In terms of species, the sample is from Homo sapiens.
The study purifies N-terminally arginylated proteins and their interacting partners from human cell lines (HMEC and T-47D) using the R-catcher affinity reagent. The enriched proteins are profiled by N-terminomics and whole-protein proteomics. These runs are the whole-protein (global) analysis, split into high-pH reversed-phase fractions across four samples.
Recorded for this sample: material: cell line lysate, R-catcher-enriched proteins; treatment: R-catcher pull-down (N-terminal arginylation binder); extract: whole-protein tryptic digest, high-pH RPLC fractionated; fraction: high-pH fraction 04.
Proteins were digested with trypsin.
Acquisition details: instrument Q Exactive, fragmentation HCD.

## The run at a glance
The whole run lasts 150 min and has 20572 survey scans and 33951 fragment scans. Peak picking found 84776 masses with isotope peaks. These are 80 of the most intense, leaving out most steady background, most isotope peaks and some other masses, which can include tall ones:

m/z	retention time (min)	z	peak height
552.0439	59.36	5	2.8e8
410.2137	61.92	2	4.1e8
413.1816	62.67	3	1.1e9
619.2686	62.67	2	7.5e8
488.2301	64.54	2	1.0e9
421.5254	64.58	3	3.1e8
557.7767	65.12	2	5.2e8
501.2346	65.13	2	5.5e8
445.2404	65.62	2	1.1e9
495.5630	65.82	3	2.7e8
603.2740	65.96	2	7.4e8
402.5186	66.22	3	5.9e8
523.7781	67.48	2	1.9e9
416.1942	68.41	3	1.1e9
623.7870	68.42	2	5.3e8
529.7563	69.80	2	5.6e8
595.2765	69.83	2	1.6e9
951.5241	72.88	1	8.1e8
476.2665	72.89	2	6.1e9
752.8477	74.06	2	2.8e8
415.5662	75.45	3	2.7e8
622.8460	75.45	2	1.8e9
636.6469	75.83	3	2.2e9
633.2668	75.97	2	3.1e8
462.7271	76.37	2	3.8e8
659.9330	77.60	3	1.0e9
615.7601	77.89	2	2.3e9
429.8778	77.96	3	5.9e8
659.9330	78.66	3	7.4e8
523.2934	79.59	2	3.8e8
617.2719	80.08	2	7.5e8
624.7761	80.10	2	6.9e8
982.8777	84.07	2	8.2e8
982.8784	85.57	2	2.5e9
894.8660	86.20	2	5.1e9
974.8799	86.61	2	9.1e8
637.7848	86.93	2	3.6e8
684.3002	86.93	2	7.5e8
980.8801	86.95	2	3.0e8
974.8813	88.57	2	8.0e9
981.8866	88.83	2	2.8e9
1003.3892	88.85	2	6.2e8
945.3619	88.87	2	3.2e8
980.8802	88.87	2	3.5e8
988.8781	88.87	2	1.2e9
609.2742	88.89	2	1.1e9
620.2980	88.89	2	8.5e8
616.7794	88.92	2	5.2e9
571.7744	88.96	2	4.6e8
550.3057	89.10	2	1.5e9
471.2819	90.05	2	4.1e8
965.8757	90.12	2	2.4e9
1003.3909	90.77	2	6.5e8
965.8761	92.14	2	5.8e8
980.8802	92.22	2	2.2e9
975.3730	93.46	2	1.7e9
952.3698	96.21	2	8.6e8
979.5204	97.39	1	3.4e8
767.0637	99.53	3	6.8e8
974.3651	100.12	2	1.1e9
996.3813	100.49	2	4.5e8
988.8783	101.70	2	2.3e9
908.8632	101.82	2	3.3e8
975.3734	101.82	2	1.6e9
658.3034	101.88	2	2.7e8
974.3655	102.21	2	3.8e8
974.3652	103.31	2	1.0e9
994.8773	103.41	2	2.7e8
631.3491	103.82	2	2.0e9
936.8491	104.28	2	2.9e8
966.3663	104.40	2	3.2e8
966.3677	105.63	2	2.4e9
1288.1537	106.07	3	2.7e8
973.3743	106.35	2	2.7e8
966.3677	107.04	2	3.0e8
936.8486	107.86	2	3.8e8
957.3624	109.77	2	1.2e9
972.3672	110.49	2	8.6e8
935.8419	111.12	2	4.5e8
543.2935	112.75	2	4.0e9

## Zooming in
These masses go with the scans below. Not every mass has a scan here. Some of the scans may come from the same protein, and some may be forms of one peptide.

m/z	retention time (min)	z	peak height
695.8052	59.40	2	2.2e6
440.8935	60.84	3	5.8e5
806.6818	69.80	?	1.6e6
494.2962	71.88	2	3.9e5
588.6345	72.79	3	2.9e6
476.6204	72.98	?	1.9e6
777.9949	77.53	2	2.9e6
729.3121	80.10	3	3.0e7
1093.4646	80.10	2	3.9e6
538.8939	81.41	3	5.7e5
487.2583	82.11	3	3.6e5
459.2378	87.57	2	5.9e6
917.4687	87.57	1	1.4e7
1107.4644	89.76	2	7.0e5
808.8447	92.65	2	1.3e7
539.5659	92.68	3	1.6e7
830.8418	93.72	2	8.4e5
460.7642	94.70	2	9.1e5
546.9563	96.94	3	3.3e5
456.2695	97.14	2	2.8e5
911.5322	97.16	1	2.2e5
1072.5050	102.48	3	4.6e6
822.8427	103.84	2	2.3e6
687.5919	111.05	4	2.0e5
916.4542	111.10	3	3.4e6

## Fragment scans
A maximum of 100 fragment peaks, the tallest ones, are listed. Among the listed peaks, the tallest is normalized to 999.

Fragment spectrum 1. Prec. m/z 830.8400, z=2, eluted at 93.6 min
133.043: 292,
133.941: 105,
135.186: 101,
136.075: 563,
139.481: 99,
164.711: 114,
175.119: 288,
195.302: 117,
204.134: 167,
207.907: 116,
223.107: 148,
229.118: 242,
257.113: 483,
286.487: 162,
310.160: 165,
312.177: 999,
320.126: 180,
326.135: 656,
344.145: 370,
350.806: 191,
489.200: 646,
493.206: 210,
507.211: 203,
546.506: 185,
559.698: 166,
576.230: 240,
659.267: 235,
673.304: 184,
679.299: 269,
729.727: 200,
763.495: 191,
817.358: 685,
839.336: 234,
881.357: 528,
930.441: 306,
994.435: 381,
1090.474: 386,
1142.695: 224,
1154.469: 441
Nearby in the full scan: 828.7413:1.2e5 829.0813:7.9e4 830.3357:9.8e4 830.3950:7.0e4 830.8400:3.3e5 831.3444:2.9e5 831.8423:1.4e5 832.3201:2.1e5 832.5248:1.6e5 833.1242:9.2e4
Peak assignments:
ion	m/z
imm. C(cam)	133.043
imm. Y	136.075
y1	175.119
a2	229.118
b2	257.113
y2	312.177
b3-H2O	326.135
b3	344.145
b4-H2O	489.200
b4	507.211
y10++	659.267
y5-CH4SO	673.304
y7-CH4SO	817.358
y7	881.357
y8-CH4SO	930.441
y8	994.435
y9-CH4SO	1090.474
y9	1154.469
ID: (+27.99)-DLSYC(+57.02)LSGM(+15.99)YDHR, probability 85%

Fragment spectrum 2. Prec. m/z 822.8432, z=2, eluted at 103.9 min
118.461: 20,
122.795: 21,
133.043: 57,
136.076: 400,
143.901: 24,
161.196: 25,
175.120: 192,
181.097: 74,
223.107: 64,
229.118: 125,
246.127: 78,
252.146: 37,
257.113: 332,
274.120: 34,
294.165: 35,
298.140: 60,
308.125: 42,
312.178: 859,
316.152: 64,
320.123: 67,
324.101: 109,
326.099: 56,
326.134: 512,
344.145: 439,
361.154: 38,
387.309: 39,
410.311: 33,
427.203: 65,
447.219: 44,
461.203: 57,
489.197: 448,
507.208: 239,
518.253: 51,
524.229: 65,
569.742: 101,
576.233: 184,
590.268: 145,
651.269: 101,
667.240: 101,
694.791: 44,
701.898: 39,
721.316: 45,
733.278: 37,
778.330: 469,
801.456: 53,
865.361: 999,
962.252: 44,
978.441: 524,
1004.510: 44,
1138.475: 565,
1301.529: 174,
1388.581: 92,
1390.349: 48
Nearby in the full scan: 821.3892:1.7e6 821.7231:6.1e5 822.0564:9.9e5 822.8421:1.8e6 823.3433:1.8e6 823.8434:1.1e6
Against scan 1, the neutral mass is about 15.99 Da lighter. Shared peaks include that scan's b2, b3, b4, y1 and y2. Shifted by that mass, divided by the ion's charge: that scan's y7 to 865.361, y8 to 978.441, y9 to 1138.475, y10++ to 651.269.
Peak assignments:
ion	m/z
imm. C(cam)	133.043
imm. Y	136.076
y1	175.120
a2	229.118
internal C(+57.02)L-CO	246.127
b2	257.113
internal C(+57.02)L	274.120
y2-H2O	294.165
y2	312.178
a3	316.152
internal YC(+57.02)	324.101
b3-H2O	326.134
b3	344.145
internal C(+57.02)LS	361.154
y3	427.203
b4-H2O	489.197
b4	507.208
y9++	569.742
y4	590.268
y10++	651.269
b5	667.240
y11++	694.791
y5	721.316
y6	778.330
y7	865.361
y8	978.441
y9	1138.475
y10	1301.529
y11	1388.581
ID: (+27.99)-DLSYC(+57.02)LSGMYDHR, probability 90%

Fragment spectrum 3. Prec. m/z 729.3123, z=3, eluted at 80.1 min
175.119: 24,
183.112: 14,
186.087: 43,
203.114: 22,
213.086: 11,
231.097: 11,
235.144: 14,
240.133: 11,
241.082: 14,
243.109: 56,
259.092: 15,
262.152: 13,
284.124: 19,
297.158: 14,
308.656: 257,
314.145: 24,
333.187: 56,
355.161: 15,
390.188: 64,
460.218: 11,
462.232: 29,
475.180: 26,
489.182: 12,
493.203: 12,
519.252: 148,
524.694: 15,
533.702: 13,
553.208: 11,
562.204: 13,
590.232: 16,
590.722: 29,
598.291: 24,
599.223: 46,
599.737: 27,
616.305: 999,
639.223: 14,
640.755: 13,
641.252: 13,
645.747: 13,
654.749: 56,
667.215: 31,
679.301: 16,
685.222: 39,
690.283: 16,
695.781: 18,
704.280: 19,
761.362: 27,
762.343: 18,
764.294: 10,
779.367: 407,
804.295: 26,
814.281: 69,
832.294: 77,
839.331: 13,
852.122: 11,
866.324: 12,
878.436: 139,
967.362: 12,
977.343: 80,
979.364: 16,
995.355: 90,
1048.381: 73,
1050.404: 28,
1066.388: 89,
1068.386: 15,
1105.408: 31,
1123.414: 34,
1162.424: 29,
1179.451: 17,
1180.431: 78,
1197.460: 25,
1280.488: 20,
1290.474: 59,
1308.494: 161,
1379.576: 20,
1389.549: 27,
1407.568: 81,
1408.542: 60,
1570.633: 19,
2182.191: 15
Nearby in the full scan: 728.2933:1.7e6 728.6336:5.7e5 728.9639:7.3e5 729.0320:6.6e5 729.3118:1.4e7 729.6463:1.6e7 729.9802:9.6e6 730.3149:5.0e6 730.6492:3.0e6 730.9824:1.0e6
Peak assignments:
ion	m/z
y1	175.119
internal GQ	186.087
a2	231.097
b2-H2O	241.082
internal GGQ	243.109
b2	259.092
y2	262.152
internal PGE	284.124
y6++	308.656
internal AGGQ	314.145
y3	333.187
internal PGEA	355.161
y7++	390.188
y4	462.232
b7-H2O++	489.182
y5	519.252
b8-H2O++	524.694
b8++	533.702
b9-H2O++	553.208
b9++	562.204
b10++	590.722
y6-H2O	598.291
y6	616.305
b11-H2O++	645.747
b11++	654.749
b5-H2O	667.215
b5	685.222
b12++	704.280
y7-H2O	761.362
y7-NH3	762.343
y7	779.367
a6	804.295
b6-H2O	814.281
b6	832.294
y8	878.436
a7	967.362
b7-H2O	977.343
b7	995.355
b8-H2O	1048.381
b8	1066.388
b9-H2O	1105.408
b9	1123.414
b10-H2O	1162.424
b10	1180.431
b11-H2O	1290.474
b11	1308.494
a12	1379.576
b12-H2O	1389.549
b12	1407.568
b13	1570.633
ID: EEEC(+57.02)HFYAGGQVYPGEASR, probability 99%

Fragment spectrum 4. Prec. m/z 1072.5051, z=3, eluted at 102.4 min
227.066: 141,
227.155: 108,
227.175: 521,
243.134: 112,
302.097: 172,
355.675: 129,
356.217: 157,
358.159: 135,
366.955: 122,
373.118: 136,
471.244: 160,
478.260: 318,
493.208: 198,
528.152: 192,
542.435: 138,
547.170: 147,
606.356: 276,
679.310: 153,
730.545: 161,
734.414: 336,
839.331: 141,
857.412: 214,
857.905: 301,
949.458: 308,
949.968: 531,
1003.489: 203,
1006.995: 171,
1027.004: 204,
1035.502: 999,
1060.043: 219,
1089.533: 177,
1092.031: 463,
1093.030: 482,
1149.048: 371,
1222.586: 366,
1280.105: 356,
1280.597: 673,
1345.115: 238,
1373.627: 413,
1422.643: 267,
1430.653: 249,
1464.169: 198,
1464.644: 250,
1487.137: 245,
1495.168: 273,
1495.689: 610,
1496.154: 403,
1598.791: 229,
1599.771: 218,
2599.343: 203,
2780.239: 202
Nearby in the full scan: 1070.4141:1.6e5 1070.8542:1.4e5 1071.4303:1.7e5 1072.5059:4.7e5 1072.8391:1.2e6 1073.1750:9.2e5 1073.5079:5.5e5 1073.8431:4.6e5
Peak assignments:
ion	m/z
b2	227.175
internal LE	243.134
internal EDG	302.097
b3	356.217
internal LED	358.159
b4	471.244
y4	478.260
y5	606.356
y6	734.414
y15++	857.412
y17++	949.458
y17++ M+1	949.968
y19-CH4SO++	1003.489
y18++	1006.995
y19++	1035.502
y20++	1092.031
y21++	1149.048
y22++	1222.586
y23++	1280.105
y23++ M+1	1280.597
y26++	1430.653
y27++	1495.168
y14	1598.791
ID: LLEDGEDFNLGDALDSSNSM(+15.99)QTIQKTTTR, probability 99%

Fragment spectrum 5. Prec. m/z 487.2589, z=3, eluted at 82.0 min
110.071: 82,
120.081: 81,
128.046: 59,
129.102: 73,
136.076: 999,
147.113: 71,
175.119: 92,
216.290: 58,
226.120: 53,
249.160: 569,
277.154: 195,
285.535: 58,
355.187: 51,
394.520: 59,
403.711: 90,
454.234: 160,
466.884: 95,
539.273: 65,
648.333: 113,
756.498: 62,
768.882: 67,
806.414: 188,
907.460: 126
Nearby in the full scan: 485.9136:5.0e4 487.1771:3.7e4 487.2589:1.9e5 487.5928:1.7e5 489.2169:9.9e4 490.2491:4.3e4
Peak assignments:
ion	m/z
imm. Y	136.076
y1	175.119
internal PQ	226.120
a2	249.160
b2	277.154
y5++	355.187
y6++	403.711
y7++	454.234
y6	806.414
y7	907.460
ID: YLYLTPQDYKR, probability 99%

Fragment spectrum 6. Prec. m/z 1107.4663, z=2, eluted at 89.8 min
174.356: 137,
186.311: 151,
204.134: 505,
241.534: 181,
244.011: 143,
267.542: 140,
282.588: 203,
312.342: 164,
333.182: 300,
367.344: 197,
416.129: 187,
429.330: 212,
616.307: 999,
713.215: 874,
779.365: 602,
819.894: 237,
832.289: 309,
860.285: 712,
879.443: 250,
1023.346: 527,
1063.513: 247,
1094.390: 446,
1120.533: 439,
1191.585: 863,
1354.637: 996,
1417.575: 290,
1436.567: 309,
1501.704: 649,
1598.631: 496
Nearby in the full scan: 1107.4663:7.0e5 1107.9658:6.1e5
Against scan 3, this peptide measures about 28.00 Da heavier. Recurring here: scan 3's y3, y6 and y7. Moved by the same mass: that scan's b5 to 713.215, b6 to 860.285, b7 to 1023.346, b8 to 1094.390, b13 to 1598.631.
Peak assignments:
ion	m/z
y3	333.182
b3	416.129
y6	616.307
b5	713.215
y7	779.365
y15++	819.894
a6	832.289
b6	860.285
b7	1023.346
y10	1063.513
b8	1094.390
y11	1120.533
y12	1191.585
y13	1354.637
y14	1501.704
b13	1598.631
ID: (+27.99)-EEEC(+57.02)HFYAGGQVYPGEASR, probability 85%

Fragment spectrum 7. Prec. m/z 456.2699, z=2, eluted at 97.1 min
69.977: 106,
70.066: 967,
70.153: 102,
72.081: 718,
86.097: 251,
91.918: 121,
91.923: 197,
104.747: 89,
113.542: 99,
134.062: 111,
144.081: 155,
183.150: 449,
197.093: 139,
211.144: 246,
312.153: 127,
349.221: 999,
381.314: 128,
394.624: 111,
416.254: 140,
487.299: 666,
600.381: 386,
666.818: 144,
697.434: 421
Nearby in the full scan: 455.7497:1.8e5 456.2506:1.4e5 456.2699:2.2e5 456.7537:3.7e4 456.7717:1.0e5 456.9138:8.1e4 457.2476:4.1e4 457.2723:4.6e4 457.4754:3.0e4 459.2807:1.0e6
Peak assignments:
ion	m/z
imm. V	72.081
imm. L/I	86.097
b3	312.153
y3	416.254
y4	487.299
y5	600.381
ID: (-17.03)-QVTLALQR, probability 90%

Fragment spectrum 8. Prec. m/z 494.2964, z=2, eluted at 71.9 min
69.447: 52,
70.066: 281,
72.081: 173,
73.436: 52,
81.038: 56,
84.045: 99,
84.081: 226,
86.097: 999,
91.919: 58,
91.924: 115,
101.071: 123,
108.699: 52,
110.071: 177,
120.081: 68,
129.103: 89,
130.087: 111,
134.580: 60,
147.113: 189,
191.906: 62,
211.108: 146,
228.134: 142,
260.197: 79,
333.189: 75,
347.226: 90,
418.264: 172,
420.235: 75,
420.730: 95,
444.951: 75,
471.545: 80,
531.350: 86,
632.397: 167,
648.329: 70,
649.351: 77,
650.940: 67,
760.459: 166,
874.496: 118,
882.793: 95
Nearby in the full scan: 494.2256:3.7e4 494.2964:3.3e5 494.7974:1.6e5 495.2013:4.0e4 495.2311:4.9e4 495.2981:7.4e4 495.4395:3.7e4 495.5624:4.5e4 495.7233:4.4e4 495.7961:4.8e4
Peak assignments:
ion	m/z
imm. Q-NH3	84.045
imm. K-NH3	84.081
imm. L/I	86.097
imm. Q	101.071
y1-H2O	129.103
y1-NH3	130.087
y1	147.113
b2-NH3	211.108
b2	228.134
y2	260.197
y3	347.226
y4	418.264
y5	531.350
y6	632.397
y7	760.459
y8	874.496
ID: LNQTIASLK, probability 99%

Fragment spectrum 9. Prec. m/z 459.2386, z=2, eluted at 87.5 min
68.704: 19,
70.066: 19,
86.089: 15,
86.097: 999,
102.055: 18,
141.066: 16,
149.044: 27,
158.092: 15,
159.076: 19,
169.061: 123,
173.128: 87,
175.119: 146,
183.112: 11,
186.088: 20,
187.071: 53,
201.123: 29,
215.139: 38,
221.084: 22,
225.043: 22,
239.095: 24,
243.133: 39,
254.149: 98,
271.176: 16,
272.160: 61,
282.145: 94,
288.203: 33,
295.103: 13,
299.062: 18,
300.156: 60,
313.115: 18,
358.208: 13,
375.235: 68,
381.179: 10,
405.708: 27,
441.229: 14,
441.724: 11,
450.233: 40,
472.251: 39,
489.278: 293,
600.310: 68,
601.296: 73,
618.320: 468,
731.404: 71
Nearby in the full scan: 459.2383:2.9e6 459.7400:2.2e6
Peak assignments:
ion	m/z
imm. L/I	86.097
imm. E	102.055
y1-NH3	158.092
a2	159.076
b2-H2O	169.061
internal SL-CO	173.128
y1	175.119
internal SL-H2O	183.112
b2	187.071
internal SL	201.123
internal LE-CO	215.139
internal LE	243.133
y2-NH3	271.176
a3	272.160
b3-H2O	282.145
y2	288.203
b3	300.156
y3-NH3	358.208
y3	375.235
precursor-H2O++	450.233
y4-NH3	472.251
y4	489.278
y5-H2O	600.310
y5-NH3	601.296
y5	618.320
y6	731.404
ID: (+27.99)-ASLENSLR, probability 85%

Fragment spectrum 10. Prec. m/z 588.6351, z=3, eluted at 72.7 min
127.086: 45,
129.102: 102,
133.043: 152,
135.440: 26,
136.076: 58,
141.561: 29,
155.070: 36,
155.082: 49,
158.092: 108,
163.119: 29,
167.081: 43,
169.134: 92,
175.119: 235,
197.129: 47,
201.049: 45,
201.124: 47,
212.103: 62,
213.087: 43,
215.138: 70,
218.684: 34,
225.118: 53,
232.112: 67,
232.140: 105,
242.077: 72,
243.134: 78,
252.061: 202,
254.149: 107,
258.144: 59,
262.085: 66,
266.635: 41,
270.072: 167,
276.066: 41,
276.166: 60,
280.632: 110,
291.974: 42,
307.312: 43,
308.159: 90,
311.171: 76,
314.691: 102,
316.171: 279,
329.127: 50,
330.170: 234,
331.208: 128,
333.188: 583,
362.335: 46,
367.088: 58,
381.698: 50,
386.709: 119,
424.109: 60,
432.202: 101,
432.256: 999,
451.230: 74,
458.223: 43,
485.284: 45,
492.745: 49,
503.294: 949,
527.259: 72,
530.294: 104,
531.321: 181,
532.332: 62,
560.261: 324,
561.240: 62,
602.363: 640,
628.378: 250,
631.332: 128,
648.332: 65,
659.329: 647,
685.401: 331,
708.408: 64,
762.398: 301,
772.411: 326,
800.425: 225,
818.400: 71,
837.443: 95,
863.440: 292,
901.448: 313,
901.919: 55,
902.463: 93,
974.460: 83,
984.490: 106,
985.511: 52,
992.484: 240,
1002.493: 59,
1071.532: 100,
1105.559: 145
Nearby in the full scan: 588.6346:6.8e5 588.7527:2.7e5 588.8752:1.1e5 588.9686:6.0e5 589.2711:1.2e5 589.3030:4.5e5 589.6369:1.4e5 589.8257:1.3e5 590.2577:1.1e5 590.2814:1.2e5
Peak assignments:
ion	m/z
imm. C(cam)	133.043
y1-NH3	158.092
y1	175.119
internal TV	201.124
internal LE-CO	215.138
y2	232.140
internal LE	243.134
internal TVG	258.144
internal TC(+57.02)	262.085
b4++	280.632
b5++	330.170
y3	331.208
y7++	381.698
b6++	386.709
b3	432.202
y4	432.256
b7++	451.230
y5-H2O	485.284
b8-H2O++	492.745
y5	503.294
b4	560.261
y6	602.363
a5	631.332
b5	659.329
y7	762.398
b6	772.411
y8	863.440
b7	901.448
y9-H2O	974.460
b8-H2O	984.490
y9	992.484
b8	1002.493
y10	1105.559
ID: RQM(+15.99)QVLETC(+57.02)VATVGR, probability 99%

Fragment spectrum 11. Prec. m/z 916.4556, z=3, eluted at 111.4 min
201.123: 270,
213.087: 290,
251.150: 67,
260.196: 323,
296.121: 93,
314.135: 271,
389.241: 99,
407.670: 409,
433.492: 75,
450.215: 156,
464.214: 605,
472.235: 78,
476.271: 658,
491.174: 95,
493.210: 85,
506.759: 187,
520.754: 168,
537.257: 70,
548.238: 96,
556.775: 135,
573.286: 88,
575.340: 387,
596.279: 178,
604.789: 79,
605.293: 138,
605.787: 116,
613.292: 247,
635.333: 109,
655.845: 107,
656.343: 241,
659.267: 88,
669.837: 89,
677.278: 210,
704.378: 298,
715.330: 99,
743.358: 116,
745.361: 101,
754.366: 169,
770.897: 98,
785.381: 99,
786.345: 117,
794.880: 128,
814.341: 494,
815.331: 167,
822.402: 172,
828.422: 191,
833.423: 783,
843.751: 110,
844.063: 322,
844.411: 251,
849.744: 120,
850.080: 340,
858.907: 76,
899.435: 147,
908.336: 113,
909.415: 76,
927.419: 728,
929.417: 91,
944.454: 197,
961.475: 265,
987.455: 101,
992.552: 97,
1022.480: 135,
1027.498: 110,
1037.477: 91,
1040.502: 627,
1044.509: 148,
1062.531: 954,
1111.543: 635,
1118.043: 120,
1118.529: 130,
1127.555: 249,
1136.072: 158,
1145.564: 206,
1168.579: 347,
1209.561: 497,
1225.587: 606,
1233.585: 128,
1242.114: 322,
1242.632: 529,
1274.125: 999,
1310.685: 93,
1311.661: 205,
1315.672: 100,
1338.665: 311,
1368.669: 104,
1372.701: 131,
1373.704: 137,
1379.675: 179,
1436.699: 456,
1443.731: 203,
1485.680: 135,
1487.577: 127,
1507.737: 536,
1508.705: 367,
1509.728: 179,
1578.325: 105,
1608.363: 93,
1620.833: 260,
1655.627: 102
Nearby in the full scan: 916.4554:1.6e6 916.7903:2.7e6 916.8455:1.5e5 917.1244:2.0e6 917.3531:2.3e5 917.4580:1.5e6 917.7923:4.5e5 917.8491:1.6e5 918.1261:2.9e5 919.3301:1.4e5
Peak assignments:
ion	m/z
b2	201.123
internal PD	213.087
internal HL	251.150
y2	260.196
internal PDT	314.135
y3	389.241
y8-H2O++	472.235
y4	476.271
internal PDTYA	548.238
y10-CH4SO++	573.286
y5	575.340
y10-H2O++	596.279
y10++	605.293
b12++	656.343
internal PDTYAE	677.278
y6	704.378
y14-H2O++	745.361
y14++	754.366
y7	833.423
y23+++	849.744
y23+++ M+1	850.080
y8-NH3	944.454
y8	961.475
b19++	1022.480
y19-NH3++	1027.498
y9-H2O	1044.509
y9	1062.531
b10	1127.555
y10-CH4SO	1145.564
y10	1209.561
y22++	1225.587
y23-CH4SO++	1242.114
y23++	1274.125
b12	1311.661
y12-CH4SO	1315.672
b13	1368.669
y13-CH4SO	1372.701
y13-CH4SO M+1	1373.704
y12	1379.675
y13	1436.699
y14-CH4SO	1443.731
y14	1507.737
y15	1620.833
ID: SIPDTYAEHLIAGGLM(+15.99)TQEEVSEIK, probability 99%

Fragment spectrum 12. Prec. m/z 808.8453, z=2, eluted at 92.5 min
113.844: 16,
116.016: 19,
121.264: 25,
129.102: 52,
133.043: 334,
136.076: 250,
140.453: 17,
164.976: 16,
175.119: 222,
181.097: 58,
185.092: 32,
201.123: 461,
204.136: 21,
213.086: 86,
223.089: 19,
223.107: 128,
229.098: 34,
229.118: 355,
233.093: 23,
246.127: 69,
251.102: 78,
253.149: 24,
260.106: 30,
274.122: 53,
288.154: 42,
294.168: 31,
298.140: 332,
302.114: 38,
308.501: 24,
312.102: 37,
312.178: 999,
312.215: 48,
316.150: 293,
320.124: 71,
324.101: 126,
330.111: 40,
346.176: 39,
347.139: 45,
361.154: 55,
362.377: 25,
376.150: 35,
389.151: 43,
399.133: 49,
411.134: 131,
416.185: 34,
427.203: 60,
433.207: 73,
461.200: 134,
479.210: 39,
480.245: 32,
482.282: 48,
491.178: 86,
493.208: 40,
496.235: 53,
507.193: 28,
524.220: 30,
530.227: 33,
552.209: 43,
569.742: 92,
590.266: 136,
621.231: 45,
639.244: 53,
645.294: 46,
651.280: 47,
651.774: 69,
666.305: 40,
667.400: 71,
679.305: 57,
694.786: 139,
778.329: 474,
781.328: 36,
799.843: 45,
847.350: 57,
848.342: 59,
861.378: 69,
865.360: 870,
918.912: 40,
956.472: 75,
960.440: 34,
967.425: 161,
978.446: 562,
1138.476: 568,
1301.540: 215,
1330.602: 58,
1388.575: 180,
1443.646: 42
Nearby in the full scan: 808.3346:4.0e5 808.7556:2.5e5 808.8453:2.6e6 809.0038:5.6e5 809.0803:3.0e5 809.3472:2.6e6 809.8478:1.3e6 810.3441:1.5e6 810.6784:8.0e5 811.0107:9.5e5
Compared with scan 2, this peptide measures about 28.00 Da lighter. The peaks in common include scan 2's y7, y8, y9, y9++, y10, y10++, y11 and y11++. Shifted by that mass: that scan's b2 to 229.118, b3 to 316.150, b4 to 479.210, b5 to 639.244.
Peak assignments:
ion	m/z
imm. C(cam)	133.043
imm. Y	136.076
y1	175.119
a2	201.123
internal SY-CO	223.107
b2	229.118
internal SY-H2O	233.093
internal C(+57.02)L-CO	246.127
internal SY	251.102
internal C(+57.02)L	274.122
a3	288.154
y2-H2O	294.168
b3-H2O	298.140
y2	312.178
b3	316.150
internal YC(+57.02)	324.101
internal C(+57.02)LS	361.154
internal SYC(+57.02)	411.134
y3	427.203
b4-H2O	461.200
b4	479.210
internal LSYC(+57.02)	524.220
y9++	569.742
y4	590.266
b5-H2O	621.231
b5	639.244
y10++	651.280
y11++	694.786
y6	778.329
precursor-H2O++	799.843
y7-H2O	847.350
y7-NH3	848.342
y7	865.360
y8-H2O	960.440
y8	978.446
y9	1138.476
y10	1301.540
y11	1388.575
ID: DLSYC(+57.02)LSGMYDHR, probability 99%

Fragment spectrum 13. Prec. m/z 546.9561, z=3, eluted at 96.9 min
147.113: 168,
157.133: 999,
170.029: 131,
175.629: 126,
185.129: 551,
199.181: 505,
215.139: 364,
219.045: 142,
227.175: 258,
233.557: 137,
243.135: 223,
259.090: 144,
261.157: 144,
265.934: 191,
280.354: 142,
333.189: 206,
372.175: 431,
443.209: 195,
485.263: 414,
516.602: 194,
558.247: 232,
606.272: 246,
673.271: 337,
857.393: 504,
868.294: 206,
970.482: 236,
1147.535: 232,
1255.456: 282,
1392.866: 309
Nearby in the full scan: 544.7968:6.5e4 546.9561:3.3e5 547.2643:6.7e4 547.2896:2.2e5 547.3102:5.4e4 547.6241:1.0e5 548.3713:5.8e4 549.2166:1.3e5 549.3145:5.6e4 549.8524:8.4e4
Peak assignments:
ion	m/z
y1	147.113
a2	157.133
b2	185.129
internal LI-CO	199.181
internal LE-CO	215.139
internal LI	227.175
internal LE	243.135
y2	261.157
internal LEE	372.175
internal ILEE	485.263
y4	558.247
y10-NH3++	606.272
y5	673.271
y7	857.393
y8	970.482
ID: ALILEEIAIDC(+57.02)HNK, probability 99%

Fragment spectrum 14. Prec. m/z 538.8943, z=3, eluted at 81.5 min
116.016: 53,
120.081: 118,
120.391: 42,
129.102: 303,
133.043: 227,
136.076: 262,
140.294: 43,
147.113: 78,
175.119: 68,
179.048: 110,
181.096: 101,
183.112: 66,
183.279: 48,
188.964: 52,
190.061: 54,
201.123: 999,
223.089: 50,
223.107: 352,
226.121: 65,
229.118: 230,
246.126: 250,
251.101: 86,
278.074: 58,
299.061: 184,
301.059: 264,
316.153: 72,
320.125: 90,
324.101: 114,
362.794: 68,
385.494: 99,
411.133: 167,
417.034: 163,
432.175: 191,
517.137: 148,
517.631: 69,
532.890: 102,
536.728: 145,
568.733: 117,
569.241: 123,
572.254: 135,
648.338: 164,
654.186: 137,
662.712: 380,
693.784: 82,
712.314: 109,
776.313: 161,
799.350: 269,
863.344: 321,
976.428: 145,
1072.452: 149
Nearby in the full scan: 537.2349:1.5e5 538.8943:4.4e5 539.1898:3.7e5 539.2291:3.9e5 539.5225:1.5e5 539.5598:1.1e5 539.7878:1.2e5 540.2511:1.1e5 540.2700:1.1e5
Compared with scan 12, this peptide measures about 2.01 Da lighter. Recurring here: that scan's b2, b3 and y1. Moved by the same mass, divided by the ion's charge: scan 12's y6 to 776.313, y7 to 863.344, y8 to 976.428, y9++ to 568.733, y11++ to 693.784.
Peak assignments:
ion	m/z
imm. C(cam)	133.043
imm. Y	136.076
y1	175.119
a2	201.123
b2	229.118
b3	316.153
internal SYC(+57.02)	411.133
y7++	432.175
precursor-H2O+++	532.890
y9++	568.733
y4	572.254
y11++	693.784
y6-CH4SO	712.314
y6	776.313
y7-CH4SO	799.350
y7	863.344
y8	976.428
ID: DLSYC(+57.02)LSGM(+15.99)YD(-18.01)HR, probability 85%

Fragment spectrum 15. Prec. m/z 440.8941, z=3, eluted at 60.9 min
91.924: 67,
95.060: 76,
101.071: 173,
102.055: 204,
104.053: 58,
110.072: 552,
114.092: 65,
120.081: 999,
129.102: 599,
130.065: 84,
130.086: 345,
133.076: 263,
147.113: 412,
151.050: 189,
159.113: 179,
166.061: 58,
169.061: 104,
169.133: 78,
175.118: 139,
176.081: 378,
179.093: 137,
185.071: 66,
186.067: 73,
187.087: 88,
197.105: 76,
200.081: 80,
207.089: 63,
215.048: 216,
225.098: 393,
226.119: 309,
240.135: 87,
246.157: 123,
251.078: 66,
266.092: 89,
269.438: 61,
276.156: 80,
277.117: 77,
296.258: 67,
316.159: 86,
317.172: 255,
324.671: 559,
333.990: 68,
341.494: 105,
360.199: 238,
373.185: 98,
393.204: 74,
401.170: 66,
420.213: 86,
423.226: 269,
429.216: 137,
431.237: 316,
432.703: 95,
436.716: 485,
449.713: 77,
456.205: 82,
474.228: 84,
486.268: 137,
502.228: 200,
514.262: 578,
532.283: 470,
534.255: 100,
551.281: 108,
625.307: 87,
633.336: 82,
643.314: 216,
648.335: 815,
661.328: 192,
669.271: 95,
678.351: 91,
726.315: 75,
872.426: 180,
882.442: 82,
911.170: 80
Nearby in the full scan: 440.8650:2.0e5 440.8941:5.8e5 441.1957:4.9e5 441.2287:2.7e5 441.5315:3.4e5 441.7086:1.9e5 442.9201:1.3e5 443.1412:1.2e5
Peak assignments:
ion	m/z
imm. Q	101.071
imm. E	102.055
imm. F	120.081
y1	175.118
y2	246.157
y3	360.199
y4	431.237
b7-H2O++	436.716
a4	486.268
b4	514.262
y5	532.283
a5	633.336
b5-H2O	643.314
b5	661.328
b7-H2O	872.426
ID: LRDEFQTANAR, probability 99%

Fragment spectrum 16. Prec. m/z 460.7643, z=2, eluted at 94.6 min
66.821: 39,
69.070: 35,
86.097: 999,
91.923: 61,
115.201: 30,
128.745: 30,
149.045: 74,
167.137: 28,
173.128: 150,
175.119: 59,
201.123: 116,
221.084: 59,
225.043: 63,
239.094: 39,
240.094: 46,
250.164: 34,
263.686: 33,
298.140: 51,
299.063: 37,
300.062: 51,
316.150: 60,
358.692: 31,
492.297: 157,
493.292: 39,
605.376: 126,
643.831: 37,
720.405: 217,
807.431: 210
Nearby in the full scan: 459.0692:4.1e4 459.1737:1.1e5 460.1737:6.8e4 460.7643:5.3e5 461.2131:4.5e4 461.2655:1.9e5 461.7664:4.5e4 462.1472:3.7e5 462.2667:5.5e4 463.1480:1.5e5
Peak assignments:
ion	m/z
imm. L/I	86.097
a2	173.128
y1	175.119
b2	201.123
b3-H2O	298.140
b3	316.150
y4	492.297
y5	605.376
y6	720.405
y7	807.431
ID: ISDLGLFR, probability 99%

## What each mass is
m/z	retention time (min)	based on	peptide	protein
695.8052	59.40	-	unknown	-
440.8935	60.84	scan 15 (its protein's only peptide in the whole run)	LRDEFQTANAR	GREB1 (rests on one peptide)
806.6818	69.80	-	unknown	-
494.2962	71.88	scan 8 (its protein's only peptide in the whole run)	LNQTIASLK	TRIM4 (rests on one peptide)
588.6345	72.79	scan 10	RQM(+15.99)QVLETC(+57.02)VATVGR	MRPL2
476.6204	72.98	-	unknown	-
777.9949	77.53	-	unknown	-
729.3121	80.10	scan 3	EEEC(+57.02)HFYAGGQVYPGEASR	PRDX4
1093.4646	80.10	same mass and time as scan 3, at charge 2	EEEC(+57.02)HFYAGGQVYPGEASR	PRDX4
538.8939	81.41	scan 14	DLSYC(+57.02)LSGM(+15.99)YD(-18.01)HR	HNRNPF
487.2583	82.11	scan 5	YLYLTPQDYKR	ACACA
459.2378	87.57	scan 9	(+27.99)-ASLENSLR	KRT18 (or a close relative)
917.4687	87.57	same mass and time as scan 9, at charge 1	(+27.99)-ASLENSLR	KRT18 (or a close relative)
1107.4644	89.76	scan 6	(+27.99)-EEEC(+57.02)HFYAGGQVYPGEASR	PRDX4
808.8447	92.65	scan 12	DLSYC(+57.02)LSGMYDHR	HNRNPF
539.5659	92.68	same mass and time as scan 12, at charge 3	DLSYC(+57.02)LSGMYDHR	HNRNPF
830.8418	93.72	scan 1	(+27.99)-DLSYC(+57.02)LSGM(+15.99)YDHR	HNRNPF
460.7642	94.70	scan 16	ISDLGLFR	ROR2
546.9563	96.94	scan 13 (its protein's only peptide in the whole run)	ALILEEIAIDC(+57.02)HNK	APPBP2 (rests on one peptide)
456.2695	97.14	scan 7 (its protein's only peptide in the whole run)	(-17.03)-QVTLALQR	CFAP91 (rests on one peptide)
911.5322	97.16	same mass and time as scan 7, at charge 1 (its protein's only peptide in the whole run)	(-17.03)-QVTLALQR	CFAP91 (rests on one peptide)
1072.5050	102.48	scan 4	LLEDGEDFNLGDALDSSNSM(+15.99)QTIQKTTTR	KRT18 (or a close relative)
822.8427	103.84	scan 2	(+27.99)-DLSYC(+57.02)LSGMYDHR	HNRNPF
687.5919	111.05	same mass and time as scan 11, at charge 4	SIPDTYAEHLIAGGLM(+15.99)TQEEVSEIK	DHTKD1
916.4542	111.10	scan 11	SIPDTYAEHLIAGGLM(+15.99)TQEEVSEIK	DHTKD1

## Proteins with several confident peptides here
- Scans 4 and 9: 2 peptides of Keratin, type I cytoskeletal 18 (KRT18, P05783). These scans cover residues 318-325 and 383-411 of its 430 residues.